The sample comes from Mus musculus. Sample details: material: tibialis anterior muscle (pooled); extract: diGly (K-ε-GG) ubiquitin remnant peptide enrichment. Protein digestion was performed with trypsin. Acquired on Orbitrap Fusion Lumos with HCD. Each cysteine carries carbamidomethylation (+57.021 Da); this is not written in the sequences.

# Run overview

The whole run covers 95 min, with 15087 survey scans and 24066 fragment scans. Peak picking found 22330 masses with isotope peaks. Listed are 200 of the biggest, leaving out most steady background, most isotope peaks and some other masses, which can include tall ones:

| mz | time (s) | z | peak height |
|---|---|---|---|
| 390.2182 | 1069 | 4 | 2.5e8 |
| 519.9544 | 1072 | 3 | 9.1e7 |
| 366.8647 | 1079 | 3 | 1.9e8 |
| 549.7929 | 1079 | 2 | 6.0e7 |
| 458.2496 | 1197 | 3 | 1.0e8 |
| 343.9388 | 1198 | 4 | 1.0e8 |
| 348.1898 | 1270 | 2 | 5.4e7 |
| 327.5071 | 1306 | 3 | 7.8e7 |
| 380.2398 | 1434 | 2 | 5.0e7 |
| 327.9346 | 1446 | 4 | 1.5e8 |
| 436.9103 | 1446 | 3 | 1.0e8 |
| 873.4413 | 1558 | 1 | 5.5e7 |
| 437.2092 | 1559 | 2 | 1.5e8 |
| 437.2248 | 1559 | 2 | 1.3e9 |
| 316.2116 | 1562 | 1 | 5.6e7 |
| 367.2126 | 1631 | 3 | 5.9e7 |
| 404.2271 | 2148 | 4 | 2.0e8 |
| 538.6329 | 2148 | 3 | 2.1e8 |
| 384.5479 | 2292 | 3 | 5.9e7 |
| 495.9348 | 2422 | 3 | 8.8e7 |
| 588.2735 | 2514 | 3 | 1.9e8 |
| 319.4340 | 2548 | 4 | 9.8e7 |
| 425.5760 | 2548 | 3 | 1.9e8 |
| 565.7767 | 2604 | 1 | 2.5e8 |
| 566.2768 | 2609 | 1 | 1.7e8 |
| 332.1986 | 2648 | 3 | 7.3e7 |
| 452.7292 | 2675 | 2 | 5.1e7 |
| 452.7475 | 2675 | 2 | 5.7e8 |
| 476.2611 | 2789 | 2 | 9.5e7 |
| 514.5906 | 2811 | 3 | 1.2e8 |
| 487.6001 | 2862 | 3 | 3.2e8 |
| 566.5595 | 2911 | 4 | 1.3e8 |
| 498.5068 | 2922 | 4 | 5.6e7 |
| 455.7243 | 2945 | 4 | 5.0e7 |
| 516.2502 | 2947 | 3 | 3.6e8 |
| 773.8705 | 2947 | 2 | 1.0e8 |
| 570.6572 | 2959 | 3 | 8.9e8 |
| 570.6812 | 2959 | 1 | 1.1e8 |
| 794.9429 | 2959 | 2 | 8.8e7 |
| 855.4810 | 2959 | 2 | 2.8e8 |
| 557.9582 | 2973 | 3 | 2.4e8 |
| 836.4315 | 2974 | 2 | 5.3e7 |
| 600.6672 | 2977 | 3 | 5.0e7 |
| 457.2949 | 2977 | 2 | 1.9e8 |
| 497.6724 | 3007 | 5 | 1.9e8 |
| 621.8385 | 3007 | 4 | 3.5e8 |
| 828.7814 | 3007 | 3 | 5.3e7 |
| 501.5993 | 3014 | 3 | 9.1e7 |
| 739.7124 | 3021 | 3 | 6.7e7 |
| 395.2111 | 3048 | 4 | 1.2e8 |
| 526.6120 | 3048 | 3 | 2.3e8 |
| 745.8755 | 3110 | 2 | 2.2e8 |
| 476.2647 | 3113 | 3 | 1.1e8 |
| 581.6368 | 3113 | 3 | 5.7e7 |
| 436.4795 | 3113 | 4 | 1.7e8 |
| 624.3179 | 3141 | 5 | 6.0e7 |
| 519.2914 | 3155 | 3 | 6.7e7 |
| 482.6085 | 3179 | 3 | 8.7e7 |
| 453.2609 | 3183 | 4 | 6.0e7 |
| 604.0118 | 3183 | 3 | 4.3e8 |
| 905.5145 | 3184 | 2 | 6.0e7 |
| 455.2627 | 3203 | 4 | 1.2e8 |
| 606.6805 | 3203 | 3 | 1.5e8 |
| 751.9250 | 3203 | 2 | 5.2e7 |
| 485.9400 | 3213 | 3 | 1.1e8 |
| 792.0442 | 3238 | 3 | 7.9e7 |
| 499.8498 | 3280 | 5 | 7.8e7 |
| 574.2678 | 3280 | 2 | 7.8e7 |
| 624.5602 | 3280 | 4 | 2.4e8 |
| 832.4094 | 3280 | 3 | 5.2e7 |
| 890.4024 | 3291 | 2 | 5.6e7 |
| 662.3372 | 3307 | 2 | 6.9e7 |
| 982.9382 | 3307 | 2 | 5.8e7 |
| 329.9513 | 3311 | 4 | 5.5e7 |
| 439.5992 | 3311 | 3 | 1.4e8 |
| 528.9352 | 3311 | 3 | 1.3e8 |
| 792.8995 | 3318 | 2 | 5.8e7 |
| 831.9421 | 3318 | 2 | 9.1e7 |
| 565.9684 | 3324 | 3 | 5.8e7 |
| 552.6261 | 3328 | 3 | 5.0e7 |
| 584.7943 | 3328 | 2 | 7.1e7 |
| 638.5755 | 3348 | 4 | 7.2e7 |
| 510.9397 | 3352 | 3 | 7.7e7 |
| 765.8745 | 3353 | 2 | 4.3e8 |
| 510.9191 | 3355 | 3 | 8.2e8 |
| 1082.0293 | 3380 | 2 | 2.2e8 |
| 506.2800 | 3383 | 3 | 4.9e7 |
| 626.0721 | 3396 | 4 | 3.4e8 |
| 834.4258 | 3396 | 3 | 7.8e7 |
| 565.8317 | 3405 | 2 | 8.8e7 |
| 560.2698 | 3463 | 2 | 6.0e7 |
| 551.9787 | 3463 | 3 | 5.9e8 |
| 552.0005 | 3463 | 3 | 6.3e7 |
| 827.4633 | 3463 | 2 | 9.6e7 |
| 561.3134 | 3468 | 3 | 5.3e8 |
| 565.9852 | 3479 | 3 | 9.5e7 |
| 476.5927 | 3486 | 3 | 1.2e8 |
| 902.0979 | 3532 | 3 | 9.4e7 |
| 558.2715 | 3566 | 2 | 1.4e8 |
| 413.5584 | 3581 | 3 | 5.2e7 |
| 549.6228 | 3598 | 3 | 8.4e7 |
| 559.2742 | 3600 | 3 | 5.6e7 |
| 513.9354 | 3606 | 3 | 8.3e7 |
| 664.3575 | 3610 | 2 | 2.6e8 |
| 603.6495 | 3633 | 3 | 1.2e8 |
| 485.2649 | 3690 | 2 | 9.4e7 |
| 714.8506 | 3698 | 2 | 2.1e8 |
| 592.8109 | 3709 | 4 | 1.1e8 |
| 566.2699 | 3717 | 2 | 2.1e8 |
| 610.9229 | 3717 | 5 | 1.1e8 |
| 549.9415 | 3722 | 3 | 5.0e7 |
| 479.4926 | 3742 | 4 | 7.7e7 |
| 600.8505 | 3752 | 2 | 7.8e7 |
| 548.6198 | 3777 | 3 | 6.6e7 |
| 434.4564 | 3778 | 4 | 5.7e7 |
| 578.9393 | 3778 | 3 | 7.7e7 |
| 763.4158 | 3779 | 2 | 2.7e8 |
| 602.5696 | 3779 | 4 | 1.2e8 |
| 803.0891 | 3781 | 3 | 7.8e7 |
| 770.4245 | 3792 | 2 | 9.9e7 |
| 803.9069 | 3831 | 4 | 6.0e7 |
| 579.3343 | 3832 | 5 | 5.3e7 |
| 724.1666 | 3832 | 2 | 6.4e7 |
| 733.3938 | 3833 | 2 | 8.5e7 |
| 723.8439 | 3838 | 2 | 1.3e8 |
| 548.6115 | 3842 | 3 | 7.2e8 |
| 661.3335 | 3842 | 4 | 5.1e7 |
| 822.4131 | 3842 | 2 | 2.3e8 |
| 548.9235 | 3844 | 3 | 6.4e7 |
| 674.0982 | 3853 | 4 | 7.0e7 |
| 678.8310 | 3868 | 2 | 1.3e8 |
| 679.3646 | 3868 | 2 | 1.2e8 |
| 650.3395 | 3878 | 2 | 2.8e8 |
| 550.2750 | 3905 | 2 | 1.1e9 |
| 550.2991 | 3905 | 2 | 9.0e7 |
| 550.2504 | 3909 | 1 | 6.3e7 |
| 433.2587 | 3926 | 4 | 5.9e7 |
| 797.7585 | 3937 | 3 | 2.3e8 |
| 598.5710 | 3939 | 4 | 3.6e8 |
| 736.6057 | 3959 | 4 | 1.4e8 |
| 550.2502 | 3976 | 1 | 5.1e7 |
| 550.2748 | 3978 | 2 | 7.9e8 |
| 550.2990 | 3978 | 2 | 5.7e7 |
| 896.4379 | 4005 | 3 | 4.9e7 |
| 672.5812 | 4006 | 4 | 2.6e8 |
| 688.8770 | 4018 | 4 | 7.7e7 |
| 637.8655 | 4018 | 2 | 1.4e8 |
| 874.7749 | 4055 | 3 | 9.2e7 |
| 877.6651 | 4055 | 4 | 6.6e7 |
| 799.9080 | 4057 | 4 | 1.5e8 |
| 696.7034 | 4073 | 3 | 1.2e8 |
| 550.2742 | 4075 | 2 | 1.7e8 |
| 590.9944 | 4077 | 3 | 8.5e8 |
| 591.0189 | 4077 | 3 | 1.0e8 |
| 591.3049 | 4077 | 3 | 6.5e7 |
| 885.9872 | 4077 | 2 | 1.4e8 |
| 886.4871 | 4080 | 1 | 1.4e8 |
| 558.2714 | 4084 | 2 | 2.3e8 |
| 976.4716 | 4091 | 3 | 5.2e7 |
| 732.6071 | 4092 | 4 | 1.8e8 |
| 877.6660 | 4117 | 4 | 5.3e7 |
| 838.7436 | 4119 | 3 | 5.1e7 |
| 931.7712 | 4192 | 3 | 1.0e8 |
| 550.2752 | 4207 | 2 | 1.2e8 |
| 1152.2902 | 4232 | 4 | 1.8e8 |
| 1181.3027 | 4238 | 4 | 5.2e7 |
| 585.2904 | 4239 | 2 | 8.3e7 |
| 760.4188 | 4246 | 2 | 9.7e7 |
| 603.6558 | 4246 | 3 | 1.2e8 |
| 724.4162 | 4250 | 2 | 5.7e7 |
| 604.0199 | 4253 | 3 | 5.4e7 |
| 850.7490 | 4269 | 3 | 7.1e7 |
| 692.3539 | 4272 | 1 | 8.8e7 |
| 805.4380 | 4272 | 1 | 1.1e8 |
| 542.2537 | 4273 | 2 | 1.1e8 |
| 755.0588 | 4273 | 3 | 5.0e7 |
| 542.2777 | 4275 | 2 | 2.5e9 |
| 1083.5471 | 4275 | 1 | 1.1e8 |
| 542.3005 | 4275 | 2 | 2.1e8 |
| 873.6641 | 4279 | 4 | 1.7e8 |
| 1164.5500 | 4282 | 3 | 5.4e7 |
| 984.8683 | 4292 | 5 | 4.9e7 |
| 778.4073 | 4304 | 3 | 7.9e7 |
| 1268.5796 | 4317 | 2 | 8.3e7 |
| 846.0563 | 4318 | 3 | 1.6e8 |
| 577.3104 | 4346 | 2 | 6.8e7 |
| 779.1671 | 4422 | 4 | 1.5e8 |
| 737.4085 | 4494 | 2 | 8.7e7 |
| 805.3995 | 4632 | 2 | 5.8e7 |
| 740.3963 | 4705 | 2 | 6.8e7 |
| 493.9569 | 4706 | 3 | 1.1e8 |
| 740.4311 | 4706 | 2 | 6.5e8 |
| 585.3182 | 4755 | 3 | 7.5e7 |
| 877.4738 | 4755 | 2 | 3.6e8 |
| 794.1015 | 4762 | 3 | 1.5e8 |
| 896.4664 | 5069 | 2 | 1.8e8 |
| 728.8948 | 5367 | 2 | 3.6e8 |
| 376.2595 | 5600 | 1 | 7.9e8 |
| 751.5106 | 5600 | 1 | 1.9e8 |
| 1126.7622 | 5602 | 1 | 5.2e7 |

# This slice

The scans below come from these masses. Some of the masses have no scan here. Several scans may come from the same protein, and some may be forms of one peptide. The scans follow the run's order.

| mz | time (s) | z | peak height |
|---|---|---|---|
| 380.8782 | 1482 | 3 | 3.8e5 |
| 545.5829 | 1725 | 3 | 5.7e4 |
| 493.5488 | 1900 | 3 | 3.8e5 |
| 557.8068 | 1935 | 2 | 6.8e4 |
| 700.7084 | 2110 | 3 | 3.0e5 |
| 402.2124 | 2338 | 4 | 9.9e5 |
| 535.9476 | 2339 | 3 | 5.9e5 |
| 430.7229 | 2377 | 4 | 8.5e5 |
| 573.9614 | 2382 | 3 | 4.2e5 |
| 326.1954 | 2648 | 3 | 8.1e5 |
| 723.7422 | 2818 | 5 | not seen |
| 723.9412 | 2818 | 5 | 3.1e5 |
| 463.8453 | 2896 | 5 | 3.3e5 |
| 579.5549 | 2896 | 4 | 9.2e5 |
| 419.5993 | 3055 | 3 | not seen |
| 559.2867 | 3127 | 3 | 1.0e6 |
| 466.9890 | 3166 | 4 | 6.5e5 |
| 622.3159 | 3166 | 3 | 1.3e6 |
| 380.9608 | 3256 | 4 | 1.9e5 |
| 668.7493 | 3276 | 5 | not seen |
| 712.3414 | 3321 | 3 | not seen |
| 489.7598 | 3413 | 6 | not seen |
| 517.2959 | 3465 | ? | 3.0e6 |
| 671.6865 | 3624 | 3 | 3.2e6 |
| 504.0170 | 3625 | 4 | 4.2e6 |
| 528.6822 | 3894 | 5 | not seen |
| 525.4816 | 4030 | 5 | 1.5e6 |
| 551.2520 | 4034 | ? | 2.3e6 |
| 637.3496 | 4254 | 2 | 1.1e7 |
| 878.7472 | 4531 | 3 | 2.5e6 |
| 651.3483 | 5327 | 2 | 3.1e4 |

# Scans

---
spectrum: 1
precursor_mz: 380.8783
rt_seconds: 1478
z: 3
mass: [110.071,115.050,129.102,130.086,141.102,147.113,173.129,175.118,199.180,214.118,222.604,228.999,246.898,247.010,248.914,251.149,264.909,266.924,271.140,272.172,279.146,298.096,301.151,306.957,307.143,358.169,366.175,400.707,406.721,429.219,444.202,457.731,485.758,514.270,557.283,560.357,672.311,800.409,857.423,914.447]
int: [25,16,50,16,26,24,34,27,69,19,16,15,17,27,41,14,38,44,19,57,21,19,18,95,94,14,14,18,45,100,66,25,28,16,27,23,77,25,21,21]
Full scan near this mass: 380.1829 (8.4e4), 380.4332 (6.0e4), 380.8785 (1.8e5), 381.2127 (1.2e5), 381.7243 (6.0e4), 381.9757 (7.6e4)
Identified fragments:
147.113	y1
307.143	y2
444.202	y3
222.604	y3++
557.283	y4
279.146	y4++
672.311	y5
914.447	y6
457.731	y6++
514.270	y7++
129.102	y1-H2O
130.086	y1-NH3
199.180	a2
366.175	int(DIH)
110.071	immonium H
Rank 1: IIK[GG]DIHCK, 99%

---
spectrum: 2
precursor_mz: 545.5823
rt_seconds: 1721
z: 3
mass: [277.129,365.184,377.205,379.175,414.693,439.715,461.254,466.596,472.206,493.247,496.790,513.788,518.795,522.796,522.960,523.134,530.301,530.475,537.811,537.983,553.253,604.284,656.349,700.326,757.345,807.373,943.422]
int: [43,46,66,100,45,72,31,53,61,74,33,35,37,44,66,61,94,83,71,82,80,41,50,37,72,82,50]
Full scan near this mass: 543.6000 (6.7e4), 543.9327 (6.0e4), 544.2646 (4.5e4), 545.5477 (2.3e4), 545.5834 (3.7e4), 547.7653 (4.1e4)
Identified fragments:
365.184	y3
493.247	y5
807.373	y8
439.715	y9++
553.253	b5
277.129	b5++
700.326	b6
757.345	b7
379.175	b7++
414.693	b8++
943.422	b9
472.206	b9++
604.284	y6-NH3
Rank 1: RHSGDFGADAQGAMSK, 90%

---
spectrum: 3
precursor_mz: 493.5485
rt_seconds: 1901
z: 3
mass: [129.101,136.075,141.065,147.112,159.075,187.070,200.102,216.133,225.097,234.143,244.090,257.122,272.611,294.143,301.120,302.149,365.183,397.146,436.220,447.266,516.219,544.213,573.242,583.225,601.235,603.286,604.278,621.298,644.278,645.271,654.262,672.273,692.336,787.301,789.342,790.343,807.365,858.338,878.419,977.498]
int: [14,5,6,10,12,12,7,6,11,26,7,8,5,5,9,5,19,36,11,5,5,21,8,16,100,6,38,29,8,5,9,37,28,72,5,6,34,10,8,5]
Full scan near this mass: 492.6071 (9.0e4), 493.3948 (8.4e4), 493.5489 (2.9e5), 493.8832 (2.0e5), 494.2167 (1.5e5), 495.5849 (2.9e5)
Against scan 2, this peptide measures about 156.10 Da lighter. Shared peaks include that scan's y3 and y8. Shifted by that mass, divided by the ion's charge: that scan's b5 to 397.146 (b4 here), b6 to 544.213 (b5 here), b7 to 601.235 (b6 here), b7++ to 301.120 (b6++ here).
Identified fragments:
147.112	y1
234.143	y2
365.183	y3
436.220	y4
621.298	y6
692.336	y7
807.365	y8
225.097	b2
397.146	b4
544.213	b5
272.611	b5++
601.235	b6
301.120	b6++
672.273	b7
787.301	b8
858.338	b9
129.101	y1-H2O
216.133	y2-H2O
603.286	y6-H2O
604.278	y6-NH3
302.149	y6-H2O++
789.342	y8-H2O
790.343	y8-NH3
583.225	b6-H2O
654.262	b7-H2O
516.219	a5
573.242	a6
644.278	a7
159.075	int(AD-CO)
187.070	int(AD)
200.102	int(AQ)
244.090	int(GAD)
257.122	int(AQG)
Rank 1: HSGDFGADAQGAMSK, 99%

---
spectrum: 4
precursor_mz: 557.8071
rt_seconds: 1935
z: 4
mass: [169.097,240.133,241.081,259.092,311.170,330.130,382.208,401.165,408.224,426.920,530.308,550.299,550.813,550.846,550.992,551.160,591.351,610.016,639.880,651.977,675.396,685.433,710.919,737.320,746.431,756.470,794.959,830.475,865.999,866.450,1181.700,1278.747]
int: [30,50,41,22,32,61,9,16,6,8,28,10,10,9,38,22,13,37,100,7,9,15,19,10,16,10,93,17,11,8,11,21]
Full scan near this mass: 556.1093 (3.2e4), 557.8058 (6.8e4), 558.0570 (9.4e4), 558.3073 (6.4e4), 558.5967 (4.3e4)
Identified fragments:
685.433	y5
756.470	y6
1181.700	y10
591.351	y10++
1278.747	y11
639.880	y11++
426.920	y11+++
675.396	y12++
710.919	y13++
746.431	y14++
794.959	y15++
530.308	y15+++
830.475	y16++
865.999	y17++
610.016	y18+++
259.092	b2
330.130	b3
401.165	b4
241.081	b2-H2O
169.097	int(AP)
240.133	int(AAP)
311.170	int(AAPA)
408.224	int(PAAPA)
Rank 1: [Acetyl]-SEAAPAAPAAAPPAEKAPAK[GG]KK, 55%; else [Acetyl]-SEAAPAAPAAAPPAEKAPAKK[GG]K, 45%

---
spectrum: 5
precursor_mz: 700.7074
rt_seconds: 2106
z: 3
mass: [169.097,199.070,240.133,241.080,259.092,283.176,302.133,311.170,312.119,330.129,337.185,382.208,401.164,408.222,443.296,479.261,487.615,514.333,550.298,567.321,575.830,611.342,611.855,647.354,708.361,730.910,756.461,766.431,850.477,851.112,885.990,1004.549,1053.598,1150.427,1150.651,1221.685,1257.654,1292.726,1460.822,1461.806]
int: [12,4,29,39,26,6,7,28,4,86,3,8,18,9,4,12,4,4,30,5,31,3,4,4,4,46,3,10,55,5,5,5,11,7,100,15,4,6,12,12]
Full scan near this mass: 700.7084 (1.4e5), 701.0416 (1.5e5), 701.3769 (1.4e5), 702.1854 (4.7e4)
Identified fragments:
443.296	y4
514.333	y5
756.461	y6
1053.598	y9
1150.651	y10
575.830	y10++
1221.685	y11
611.342	y11++
1292.726	y12
1460.822	y14
730.910	y14++
766.431	y15++
850.477	y17++
885.990	y18++
259.092	b2
330.129	b3
401.164	b4
567.321	y10-NH3++
241.080	b2-H2O
312.119	b3-H2O
302.133	a3
169.097	int(AP)
240.133	int(AAP)
311.170	int(AAPA)
337.185	int(PAAP)
408.222	int(PAAPA)
479.261	int(PAAPAA)
708.361	int(PPAEK[GG]A)
Rank 1: [Acetyl]-SEAAPAAPAAAPPAEK[GG]APAKK, 98%

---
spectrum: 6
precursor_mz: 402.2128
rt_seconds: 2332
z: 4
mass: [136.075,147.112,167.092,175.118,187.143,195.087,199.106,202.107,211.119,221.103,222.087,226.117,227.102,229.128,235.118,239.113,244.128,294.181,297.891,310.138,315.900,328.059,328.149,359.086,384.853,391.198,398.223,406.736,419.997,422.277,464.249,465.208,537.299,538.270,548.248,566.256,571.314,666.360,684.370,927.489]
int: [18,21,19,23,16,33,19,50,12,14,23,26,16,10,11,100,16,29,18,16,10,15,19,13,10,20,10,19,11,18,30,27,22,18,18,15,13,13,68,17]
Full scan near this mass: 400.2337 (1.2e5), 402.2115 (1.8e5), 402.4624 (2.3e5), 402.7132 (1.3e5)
Identified fragments:
147.112	y1
294.181	y2
422.277	y3
537.299	y4
684.370	y5
406.736	y6++
927.489	y7
464.249	y7++
571.314	y9++
239.113	b2
465.208	b4
566.256	b5
666.360	y5-H2O
398.223	y6-NH3++
221.103	b2-H2O
548.248	b5-H2O
211.119	a2
199.106	int(PE-CO)
227.102	int(PE)
235.118	int(HP)
244.128	int(DK)
310.138	int(PET-H2O)
328.149	int(PET)
391.198	int(DKF)
Rank 1: THPETLDKFDKFK, 99%

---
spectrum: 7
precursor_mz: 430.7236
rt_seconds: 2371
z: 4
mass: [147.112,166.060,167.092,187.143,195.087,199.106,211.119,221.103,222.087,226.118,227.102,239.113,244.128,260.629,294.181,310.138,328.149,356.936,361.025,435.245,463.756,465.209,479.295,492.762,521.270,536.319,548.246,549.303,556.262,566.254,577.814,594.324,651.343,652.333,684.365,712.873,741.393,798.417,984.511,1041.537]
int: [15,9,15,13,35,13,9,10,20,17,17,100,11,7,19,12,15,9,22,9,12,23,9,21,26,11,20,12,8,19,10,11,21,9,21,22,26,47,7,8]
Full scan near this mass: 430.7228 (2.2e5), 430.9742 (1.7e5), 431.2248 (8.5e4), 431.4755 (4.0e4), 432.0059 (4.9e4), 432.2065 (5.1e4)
Relative to scan 6, the neutral mass is about 114.04 Da heavier. Recurring here: that scan's b2, b4, b5, y1 and y2. Moved by the same mass, divided by the ion's charge: that scan's y3 to 536.319, y4 to 651.343, y5 to 798.417, y6++ to 463.756, y7 to 1041.537.
Identified fragments:
147.112	y1
294.181	y2
536.319	y3
651.343	y4
798.417	y5
463.756	y6++
1041.537	y7
521.270	y7++
577.814	y8++
741.393	y11++
239.113	b2
465.209	b4
566.254	b5
221.103	b2-H2O
548.246	b5-H2O
211.119	a2
199.106	int(PE-CO)
227.102	int(PE)
244.128	int(DK)
310.138	int(PET-H2O)
328.149	int(PET)
556.262	int(PETLD)
Rank 1: THPETLDKFDK[GG]FK, 99%

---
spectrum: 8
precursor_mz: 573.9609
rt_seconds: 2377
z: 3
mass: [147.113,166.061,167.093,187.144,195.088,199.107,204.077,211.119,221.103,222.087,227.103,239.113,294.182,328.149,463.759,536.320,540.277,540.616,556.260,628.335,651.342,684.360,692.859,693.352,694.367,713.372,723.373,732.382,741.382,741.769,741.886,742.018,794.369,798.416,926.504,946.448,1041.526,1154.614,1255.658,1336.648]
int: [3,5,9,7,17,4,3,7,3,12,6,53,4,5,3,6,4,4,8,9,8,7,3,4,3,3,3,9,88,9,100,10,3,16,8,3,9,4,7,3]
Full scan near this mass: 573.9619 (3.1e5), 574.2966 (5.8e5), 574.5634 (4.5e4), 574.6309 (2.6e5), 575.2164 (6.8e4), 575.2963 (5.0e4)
The same neutral mass as scan 7, in a different charge state and at about the same time. Shared peaks include that scan's y1, y2, y3, y4, y5, y6++, y7 and y11++.
Identified fragments:
147.113	y1
294.182	y2
536.320	y3
651.342	y4
798.416	y5
926.504	y6
463.759	y6++
1041.526	y7
1154.614	y8
1255.658	y9
628.335	y9++
692.859	y10++
741.382	y11++
540.277	y12+++
239.113	b2
794.369	b7
732.382	y11-H2O++
221.103	b2-H2O
211.119	a2
199.107	int(PE-CO)
227.103	int(PE)
328.149	int(PET)
556.260	int(PETLD)
540.616	y12+++ iso1
741.886	y11++ iso1
Rank 1: THPETLDKFDK[GG]FK, 99%

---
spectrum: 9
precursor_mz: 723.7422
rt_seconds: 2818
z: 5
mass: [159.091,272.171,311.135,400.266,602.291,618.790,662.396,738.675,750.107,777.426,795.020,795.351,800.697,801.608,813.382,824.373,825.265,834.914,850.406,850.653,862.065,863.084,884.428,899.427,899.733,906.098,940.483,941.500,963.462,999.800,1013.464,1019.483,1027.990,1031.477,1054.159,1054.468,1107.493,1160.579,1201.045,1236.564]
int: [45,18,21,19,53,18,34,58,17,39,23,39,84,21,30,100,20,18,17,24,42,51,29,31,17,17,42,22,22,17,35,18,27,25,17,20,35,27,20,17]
Identified fragments:
272.171	y2
400.266	y3
662.396	y5
777.426	y6
940.483	y7
1160.579	y9
963.462	y15++
1107.493	y17++
738.675	y17+++
800.697	y18+++
824.373	y19+++
862.065	y20+++
1031.477	b9
311.135	b3-H2O
602.291	b5-H2O
813.382	b7-H2O
884.428	b8-H2O
1013.464	b9-H2O
159.091	immonium W
Rank 1: EAQKYPNAELAWCQEEHKNQGYYDYVKPR, 90%

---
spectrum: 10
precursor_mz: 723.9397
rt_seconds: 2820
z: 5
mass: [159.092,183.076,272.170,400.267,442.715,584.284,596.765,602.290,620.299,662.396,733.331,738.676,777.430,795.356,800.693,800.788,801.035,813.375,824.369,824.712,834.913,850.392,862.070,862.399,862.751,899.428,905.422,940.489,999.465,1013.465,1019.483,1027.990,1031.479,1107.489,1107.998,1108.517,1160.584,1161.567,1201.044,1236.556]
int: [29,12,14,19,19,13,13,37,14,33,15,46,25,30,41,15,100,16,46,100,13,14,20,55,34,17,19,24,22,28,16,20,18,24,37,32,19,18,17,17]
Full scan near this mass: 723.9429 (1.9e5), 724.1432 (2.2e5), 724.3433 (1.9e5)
Identified fragments:
272.170	y2
400.267	y3
662.396	y5
777.430	y6
940.489	y7
1160.584	y9
834.913	y13++
899.428	y14++
1027.990	y16++
1107.998	y17++
1201.044	y18++
801.035	y18+++
1236.556	y19++
824.712	y19+++
862.399	y20+++
905.422	y21+++
999.465	y24+++
620.299	b5
1031.479	b9
1019.483	y16-NH3++
183.076	b2-H2O
602.290	b5-H2O
813.375	b7-H2O
442.715	b8-H2O++
1013.465	b9-H2O
159.092	immonium W
Rank 1: EAQKYPNAELAWCQEEHKN[Deamidated]QGYYDYVKPR, 45%; else EAQKYPNAELAWCQEEHKNQ[Deamidated]GYYDYVKPR, 45%

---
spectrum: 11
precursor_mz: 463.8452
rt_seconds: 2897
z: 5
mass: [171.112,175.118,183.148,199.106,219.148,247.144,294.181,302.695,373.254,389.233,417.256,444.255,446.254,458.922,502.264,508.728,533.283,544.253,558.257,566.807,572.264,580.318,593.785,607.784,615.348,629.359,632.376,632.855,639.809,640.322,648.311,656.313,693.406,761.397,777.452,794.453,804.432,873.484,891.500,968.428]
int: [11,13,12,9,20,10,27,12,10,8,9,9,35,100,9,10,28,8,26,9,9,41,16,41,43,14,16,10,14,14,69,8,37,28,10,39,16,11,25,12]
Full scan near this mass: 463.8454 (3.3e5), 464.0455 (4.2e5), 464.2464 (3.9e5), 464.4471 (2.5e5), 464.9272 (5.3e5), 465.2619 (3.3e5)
Identified fragments:
175.118	y1
417.256	y2
580.318	y3
693.406	y4
794.453	y5
891.500	y6
446.254	y6++
247.144	b2
572.264	b10++
607.784	b11++
656.313	b12++
873.484	y6-H2O
219.148	a2
Rank 1: VFGAHKDCEVAPLPTIYK[GG]R, 99%

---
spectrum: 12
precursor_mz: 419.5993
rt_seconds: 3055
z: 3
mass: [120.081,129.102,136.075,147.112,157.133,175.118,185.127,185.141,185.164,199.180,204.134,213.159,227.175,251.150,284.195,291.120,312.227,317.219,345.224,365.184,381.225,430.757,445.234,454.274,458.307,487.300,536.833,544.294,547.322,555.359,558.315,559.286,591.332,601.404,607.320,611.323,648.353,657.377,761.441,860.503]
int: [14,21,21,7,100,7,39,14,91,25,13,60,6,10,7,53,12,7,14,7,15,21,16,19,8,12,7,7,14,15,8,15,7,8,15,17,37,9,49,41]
Identified fragments:
147.112	y1
204.134	y2
317.219	y3
454.274	y4
591.332	y5
648.353	y6
761.441	y7
381.225	y7++
860.503	y8
430.757	y8++
487.300	y9++
536.833	y10++
185.127	b2
284.195	b3
129.102	y1-H2O
157.133	a2
185.164	int(IV-CO)
213.159	int(IV)
251.150	int(HL)
312.227	int(VIV)
Rank 1: AIVIVLGHHLGK, 99%

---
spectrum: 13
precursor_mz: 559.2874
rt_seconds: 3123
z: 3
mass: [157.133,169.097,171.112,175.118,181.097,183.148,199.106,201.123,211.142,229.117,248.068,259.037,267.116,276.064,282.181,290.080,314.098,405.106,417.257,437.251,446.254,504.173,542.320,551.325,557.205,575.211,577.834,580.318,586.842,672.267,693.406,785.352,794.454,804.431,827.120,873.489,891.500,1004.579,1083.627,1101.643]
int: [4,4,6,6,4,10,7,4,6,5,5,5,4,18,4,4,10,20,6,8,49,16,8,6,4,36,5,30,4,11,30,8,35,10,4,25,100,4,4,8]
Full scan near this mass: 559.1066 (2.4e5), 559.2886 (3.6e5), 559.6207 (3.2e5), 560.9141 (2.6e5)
Against scan 11, the neutral mass is about 639.35 Da lighter. The peaks in common include scan 11's y1, y2, y3, y4, y5, y6 and y6++.
Identified fragments:
175.118	y1
417.257	y2
580.318	y3
693.406	y4
794.454	y5
891.500	y6
446.254	y6++
1004.579	y7
1101.643	y8
551.325	y8++
586.842	y9++
276.064	b2
405.106	b3
504.173	b4
575.211	b5
672.267	b6
785.352	b7
873.489	y6-H2O
437.251	y6-H2O++
1083.627	y8-H2O
542.320	y8-H2O++
577.834	y9-H2O++
557.205	b5-H2O
248.068	a2
169.097	int(AP)
171.112	int(VA)
181.097	int(PT-H2O)
183.148	int(PL-CO)
199.106	int(PT)
201.123	int(EV-CO)
211.142	int(PL)
229.117	int(EV)
282.181	int(APL)
290.080	int(CE)
Rank 1: DCEVAPLPTIYK[GG]R, 99%

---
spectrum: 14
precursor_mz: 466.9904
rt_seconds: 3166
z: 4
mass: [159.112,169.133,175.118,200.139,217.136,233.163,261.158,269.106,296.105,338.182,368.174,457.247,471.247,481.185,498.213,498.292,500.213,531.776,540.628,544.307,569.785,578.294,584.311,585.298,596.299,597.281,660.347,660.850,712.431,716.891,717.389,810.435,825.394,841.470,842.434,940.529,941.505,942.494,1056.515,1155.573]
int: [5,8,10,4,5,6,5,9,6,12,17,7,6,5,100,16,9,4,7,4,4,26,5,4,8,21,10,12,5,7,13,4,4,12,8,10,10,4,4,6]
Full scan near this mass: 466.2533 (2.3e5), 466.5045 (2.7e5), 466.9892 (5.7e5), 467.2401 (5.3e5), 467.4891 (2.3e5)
Identified fragments:
175.118	y1
338.182	y2
498.213	y3
597.281	y4
825.394	y6
584.311	y14+++
471.247	b8++
1155.573	b10
578.294	b10++
481.185	y3-NH3
569.785	b10-NH3++
Rank 1: NTFHKDVVVDLVCYR, 99%

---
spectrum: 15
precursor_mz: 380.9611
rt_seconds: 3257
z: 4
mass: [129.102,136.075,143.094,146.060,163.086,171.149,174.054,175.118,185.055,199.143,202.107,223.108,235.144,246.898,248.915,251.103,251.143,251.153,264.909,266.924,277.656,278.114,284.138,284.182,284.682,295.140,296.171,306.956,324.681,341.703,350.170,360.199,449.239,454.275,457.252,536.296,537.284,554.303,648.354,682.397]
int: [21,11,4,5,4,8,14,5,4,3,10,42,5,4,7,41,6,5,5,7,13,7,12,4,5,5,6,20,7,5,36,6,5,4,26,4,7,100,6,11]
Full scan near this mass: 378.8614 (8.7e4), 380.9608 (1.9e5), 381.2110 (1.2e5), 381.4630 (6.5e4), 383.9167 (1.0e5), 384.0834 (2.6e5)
Identified fragments: nothing assigned
Rank 1: none found

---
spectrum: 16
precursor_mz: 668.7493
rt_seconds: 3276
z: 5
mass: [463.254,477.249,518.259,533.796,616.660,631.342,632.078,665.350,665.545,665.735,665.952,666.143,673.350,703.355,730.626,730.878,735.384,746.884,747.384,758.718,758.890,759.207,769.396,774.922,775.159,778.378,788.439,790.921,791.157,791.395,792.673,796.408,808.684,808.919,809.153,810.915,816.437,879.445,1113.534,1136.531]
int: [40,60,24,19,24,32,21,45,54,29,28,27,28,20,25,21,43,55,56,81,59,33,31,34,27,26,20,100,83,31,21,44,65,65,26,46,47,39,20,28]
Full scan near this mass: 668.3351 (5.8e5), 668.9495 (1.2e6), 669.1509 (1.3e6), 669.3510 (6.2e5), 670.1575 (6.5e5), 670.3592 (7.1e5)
Identified fragments:
673.350	y11++
746.884	y12++
810.915	y13++
879.445	y14++
758.718	y19+++
796.408	y20+++
703.355	b6
816.437	b7
477.249	b8++
533.796	b9++
735.384	b13++
616.660	b16+++
788.439	a7
665.350	p-NH3^5
665.545	p-NH3^5 iso1
747.384	y12++ iso1
Rank 1: YSRPAQLHIGFQALHQFCALHNQPPRPR, 90%

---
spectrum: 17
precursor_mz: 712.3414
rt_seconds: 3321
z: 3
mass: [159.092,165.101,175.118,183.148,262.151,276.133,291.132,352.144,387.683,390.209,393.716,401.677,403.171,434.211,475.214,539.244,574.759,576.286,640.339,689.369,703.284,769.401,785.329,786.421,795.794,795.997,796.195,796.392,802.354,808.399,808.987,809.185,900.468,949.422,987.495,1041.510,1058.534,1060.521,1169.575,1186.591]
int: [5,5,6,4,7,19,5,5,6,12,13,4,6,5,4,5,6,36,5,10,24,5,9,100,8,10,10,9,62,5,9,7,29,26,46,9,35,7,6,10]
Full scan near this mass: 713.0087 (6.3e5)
Identified fragments:
175.118	y1
262.151	y2
390.209	y3
576.286	y4
689.369	y5
786.421	y6
393.716	y6++
900.468	y7
987.495	y8
1058.534	y9
1186.591	y10
403.171	b2
703.284	b5
352.144	b5++
802.354	b6
401.677	b6++
949.422	b7
475.214	b7++
539.244	b8++
574.759	b9++
769.401	y6-NH3
1041.510	y9-NH3
1169.575	y10-NH3
785.329	b6-NH3
276.133	int(FQ)
159.092	immonium W
Rank 1: K[GG]CANDVFQASNPLWQSR, 99%

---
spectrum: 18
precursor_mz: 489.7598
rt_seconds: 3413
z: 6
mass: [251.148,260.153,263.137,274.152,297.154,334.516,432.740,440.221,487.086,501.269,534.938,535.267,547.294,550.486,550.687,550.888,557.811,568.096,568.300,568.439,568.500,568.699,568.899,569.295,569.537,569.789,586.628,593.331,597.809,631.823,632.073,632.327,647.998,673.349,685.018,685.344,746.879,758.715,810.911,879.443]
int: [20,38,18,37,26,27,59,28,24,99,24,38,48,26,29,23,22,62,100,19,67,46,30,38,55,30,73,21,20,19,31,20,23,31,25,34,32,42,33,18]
Against scan 16, this peptide measures about 406.19 Da lighter. Recurring here: scan 16's y11++, y12++, y13++, y14++ and y19+++. Moved by the same mass, divided by the ion's charge: scan 16's b6 to 297.154 (b3 here), b8++ to 274.152 (b5++ here).
Identified fragments:
501.269	y8++
334.516	y8+++
557.811	y9++
593.331	y10++
673.349	y11++
746.879	y12++
810.911	y13++
879.443	y14++
586.628	y14+++
647.998	y16+++
758.715	y19+++
297.154	b3
547.294	b5
274.152	b5++
432.740	b8++
251.148	int(LH)
Rank 1: PAQLHIGFQALHQFCALHNQPPRPR, 99%

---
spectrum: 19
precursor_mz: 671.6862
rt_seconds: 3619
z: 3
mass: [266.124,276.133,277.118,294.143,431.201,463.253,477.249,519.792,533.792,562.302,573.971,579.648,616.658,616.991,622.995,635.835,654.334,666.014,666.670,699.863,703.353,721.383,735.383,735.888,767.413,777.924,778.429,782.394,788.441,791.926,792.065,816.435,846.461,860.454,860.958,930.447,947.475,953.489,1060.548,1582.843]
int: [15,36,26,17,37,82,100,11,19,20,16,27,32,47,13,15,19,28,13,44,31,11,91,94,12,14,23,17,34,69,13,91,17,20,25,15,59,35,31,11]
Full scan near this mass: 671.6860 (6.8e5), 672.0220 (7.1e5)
Relative to scan 16, this peptide measures about 1326.67 Da lighter. Recurring here: that scan's b6, b7, b8++, b9++ and b13++.
Identified fragments:
294.143	y2
431.201	y3
947.475	y8
1060.548	y9
703.353	b6
816.435	b7
953.489	b8
477.249	b8++
533.792	b9++
562.302	b10++
635.835	b11++
699.863	b12++
735.383	b13++
1582.843	b14
791.926	b14++
860.454	b15++
276.133	y2-H2O
277.118	y2-NH3
930.447	y8-NH3
788.441	a7
666.014	p-NH3+++
266.124	int(HQ)
735.888	b13++ iso1
860.958	b15++ iso1
Rank 1: YSRPAQLHIGFQALHQF, 99%

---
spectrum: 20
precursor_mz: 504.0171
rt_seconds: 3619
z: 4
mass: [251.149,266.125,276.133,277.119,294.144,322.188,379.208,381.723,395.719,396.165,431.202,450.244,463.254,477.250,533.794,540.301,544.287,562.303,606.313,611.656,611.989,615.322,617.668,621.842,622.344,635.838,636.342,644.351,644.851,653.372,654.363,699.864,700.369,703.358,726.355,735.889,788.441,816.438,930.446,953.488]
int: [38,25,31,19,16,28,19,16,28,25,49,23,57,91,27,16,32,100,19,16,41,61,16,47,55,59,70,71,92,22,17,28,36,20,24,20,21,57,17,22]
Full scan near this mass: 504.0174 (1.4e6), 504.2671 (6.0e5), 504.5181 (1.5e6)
The same neutral mass as scan 19, in a different charge state and at about the same time. Recurring here: that scan's b8, b8++, b9++, b10++, b11++, b12++, y2 and y3.
Identified fragments:
294.144	y2
431.202	y3
544.287	y4
615.322	y5
703.358	b6
816.438	b7
953.488	b8
477.250	b8++
533.794	b9++
562.303	b10++
635.838	b11++
699.864	b12++
276.133	y2-H2O
277.119	y2-NH3
726.355	y6-NH3
930.446	y8-NH3
379.208	a3
788.441	a7
251.149	int(LH)
266.125	int(HQ)
322.188	int(ALH)
450.244	int(AQLH)
636.342	b11++ iso1
700.369	b12++ iso1
Rank 1: YSRPAQLHIGFQALHQF, 99%

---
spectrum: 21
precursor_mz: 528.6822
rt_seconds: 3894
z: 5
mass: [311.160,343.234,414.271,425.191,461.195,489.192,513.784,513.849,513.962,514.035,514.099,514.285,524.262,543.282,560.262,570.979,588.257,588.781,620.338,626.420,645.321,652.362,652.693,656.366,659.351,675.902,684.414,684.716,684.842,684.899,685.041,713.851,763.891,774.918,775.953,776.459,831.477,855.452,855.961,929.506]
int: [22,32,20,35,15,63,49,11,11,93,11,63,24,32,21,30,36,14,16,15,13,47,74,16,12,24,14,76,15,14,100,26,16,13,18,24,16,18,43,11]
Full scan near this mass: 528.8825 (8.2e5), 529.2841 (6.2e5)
Identified fragments:
343.234	y3
414.271	y4
626.420	y6
675.902	y12++
775.953	y14++
855.961	y15++
570.979	y15+++
929.506	y16++
652.362	y17+++
684.716	y18+++
489.192	b4
588.257	b5
425.191	b4-CH4SO
524.262	b5-CH4SO
461.195	a4
560.262	a5
652.693	y17+++ iso1
776.459	y14++ iso1
Rank 1: M[Oxidation]GFHVPPFCSISHLHLHVIAPVK, 90%

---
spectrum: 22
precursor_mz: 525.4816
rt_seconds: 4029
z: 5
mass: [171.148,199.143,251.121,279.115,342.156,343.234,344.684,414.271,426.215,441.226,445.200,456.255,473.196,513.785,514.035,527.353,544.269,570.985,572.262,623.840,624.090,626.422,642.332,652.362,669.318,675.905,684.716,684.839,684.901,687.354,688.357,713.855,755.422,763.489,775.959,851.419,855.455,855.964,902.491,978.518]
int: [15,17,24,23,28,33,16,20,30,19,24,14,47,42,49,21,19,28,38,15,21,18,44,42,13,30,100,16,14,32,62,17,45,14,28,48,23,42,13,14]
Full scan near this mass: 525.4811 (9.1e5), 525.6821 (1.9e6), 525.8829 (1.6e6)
Relative to scan 21, this peptide measures about 16.00 Da lighter. Shared peaks include that scan's y4, y6, y12++, y14++, y15++, y15+++, y17+++ and y18+++. Shifted by that mass: that scan's b4 to 473.196, b5 to 572.262.
Identified fragments:
343.234	y3
414.271	y4
527.353	y5
626.422	y6
763.489	y7
675.905	y12++
775.959	y14++
855.964	y15++
570.985	y15+++
652.362	y17+++
684.716	y18+++
473.196	b4
572.262	b5
669.318	b6
445.200	a4
544.269	a5
342.156	int(GFH)
441.226	int(GFHV)
Rank 1: MGFHVPPFCSISHLHLHVIAPVK, 99%

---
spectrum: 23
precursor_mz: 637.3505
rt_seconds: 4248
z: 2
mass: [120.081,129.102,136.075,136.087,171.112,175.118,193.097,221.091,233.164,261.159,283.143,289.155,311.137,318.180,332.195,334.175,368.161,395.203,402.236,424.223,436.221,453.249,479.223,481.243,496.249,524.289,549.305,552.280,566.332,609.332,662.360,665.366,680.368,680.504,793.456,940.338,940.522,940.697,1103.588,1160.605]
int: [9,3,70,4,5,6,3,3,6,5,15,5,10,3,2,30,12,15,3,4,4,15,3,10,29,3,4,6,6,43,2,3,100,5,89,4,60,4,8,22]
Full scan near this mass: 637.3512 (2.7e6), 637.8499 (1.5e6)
Identified fragments:
175.118	y1
395.203	y3
496.249	y4
609.332	y5
680.368	y6
793.456	y7
940.522	y8
1103.588	y9
1160.605	y10
171.112	b2
334.175	b3
481.243	b4
665.366	b6
479.223	y4-NH3
662.360	y6-H2O
453.249	a4
193.097	int(GY-CO)
221.091	int(GY)
233.164	int(FL-CO)
261.159	int(FL)
283.143	int(YF-CO)
311.137	int(YF)
332.195	int(FLA)
368.161	int(GYF)
424.223	int(YFL)
120.081	immonium F
136.075	immonium Y
Rank 1: LGYFLALTGYR, 99%

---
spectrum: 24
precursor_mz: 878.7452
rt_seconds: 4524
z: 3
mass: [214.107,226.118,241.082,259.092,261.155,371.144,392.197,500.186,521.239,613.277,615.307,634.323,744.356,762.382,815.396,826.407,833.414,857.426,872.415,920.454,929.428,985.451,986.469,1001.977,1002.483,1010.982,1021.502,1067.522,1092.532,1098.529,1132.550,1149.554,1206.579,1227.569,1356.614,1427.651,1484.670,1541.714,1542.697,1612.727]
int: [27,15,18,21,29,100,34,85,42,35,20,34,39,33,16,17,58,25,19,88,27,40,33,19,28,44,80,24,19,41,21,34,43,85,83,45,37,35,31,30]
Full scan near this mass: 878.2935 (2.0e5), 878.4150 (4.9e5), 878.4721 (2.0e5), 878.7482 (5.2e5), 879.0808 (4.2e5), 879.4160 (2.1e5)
Identified fragments: nothing assigned
Rank 1: unidentified

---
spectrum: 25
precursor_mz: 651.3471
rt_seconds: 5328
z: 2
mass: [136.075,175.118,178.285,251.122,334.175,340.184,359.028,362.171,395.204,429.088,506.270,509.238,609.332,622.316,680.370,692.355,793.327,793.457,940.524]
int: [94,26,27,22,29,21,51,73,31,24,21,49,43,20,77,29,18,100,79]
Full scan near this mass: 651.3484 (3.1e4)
Against scan 23, this peptide measures about 27.99 Da heavier. The peaks in common include scan 23's y1, y3, y5, y6, y7 and y8. Moved by the same mass: that scan's b3 to 362.171, b4 to 509.238.
Identified fragments:
175.118	y1
395.204	y3
609.332	y5
680.370	y6
793.457	y7
940.524	y8
362.171	b3
509.238	b4
622.316	b5
334.175	a3
136.075	immonium Y
Rank 1: [Formyl]-LGYFLALTGYR, 90%

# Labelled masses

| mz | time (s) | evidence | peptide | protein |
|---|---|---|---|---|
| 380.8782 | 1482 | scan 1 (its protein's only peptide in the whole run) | IIK[GG]DIHCK | Cav3 (rests on one peptide) |
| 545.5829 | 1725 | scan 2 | RHSGDFGADAQGAMSK | Mb |
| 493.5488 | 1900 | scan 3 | HSGDFGADAQGAMSK | Mb |
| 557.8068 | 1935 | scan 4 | [Acetyl]-SEAAPAAPAAAPPAEKAPAK[GG]KK (site uncertain) | H1-2 |
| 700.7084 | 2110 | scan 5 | [Acetyl]-SEAAPAAPAAAPPAEK[GG]APAKK | H1-2 |
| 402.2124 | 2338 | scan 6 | THPETLDKFDKFK | Mb |
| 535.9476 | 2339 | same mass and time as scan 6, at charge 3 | THPETLDKFDKFK | Mb |
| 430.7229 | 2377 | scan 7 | THPETLDKFDK[GG]FK | Mb |
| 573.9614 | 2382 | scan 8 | THPETLDKFDK[GG]FK | Mb |
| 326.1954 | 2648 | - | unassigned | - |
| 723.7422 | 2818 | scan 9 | EAQKYPNAELAWCQEEHKNQGYYDYVKPR | Ogdh |
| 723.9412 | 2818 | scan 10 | EAQKYPNAELAWCQEEHKN[Deamidated]QGYYDYVKPR (site uncertain) | Ogdh |
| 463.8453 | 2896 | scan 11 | VFGAHKDCEVAPLPTIYK[GG]R | Trim54 |
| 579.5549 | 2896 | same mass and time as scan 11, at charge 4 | VFGAHKDCEVAPLPTIYK[GG]R | Trim54 |
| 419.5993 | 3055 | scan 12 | AIVIVLGHHLGK | Hbb-b2 (or a close relative) |
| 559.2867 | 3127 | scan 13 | DCEVAPLPTIYK[GG]R | Trim54 |
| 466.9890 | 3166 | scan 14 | NTFHKDVVVDLVCYR | Ogdh |
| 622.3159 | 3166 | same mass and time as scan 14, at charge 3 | NTFHKDVVVDLVCYR | Ogdh |
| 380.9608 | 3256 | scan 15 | unassigned | - |
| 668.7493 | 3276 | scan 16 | YSRPAQLHIGFQALHQFCALHNQPPRPR | Uba1 |
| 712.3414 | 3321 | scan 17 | K[GG]CANDVFQASNPLWQSR | Trim54 |
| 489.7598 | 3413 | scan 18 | PAQLHIGFQALHQFCALHNQPPRPR | Uba1 |
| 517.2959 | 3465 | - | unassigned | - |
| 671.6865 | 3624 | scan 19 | YSRPAQLHIGFQALHQF | Uba1 |
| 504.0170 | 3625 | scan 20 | YSRPAQLHIGFQALHQF | Uba1 |
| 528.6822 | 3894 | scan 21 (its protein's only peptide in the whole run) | M[Oxidation]GFHVPPFCSISHLHLHVIAPVK | Hint3 (rests on one peptide) |
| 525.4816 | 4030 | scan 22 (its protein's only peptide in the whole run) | MGFHVPPFCSISHLHLHVIAPVK | Hint3 (rests on one peptide) |
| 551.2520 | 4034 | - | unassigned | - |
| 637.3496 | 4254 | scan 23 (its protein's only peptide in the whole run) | LGYFLALTGYR | Hibch (rests on one peptide) |
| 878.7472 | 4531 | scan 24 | unassigned | - |
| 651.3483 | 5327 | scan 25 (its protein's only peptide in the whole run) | [Formyl]-LGYFLALTGYR | Hibch (rests on one peptide) |

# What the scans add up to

- Scans 2, 3, 6, 7 and 8: 3 peptides of Myoglobin (Mb, P04247). These scans cover residues 36-48 and 119-134 of its 154 residues.
- Scans 4 and 5: 2 peptides of Histone H1.2 (H1-2, P15864). These scans cover residues 2-23 of its 212 residues.
- Scans 9, 10 and 14: 2 peptides of 2-oxoglutarate dehydrogenase complex component E1 (Ogdh, Q60597). These scans cover residues 495-509 and 944-972 of its 1023 residues.
- Scans 11, 13 and 17: 3 peptides of Tripartite motif-containing protein 54 (Trim54, Q9ERP3). These scans cover residues 49-65 and 151-169 of its 366 residues.
- Scans 16, 18, 19 and 20: 3 peptides of Ubiquitin-like modifier-activating enzyme 1 (Uba1, Q02053). These scans cover residues 323-350 of its 1058 residues.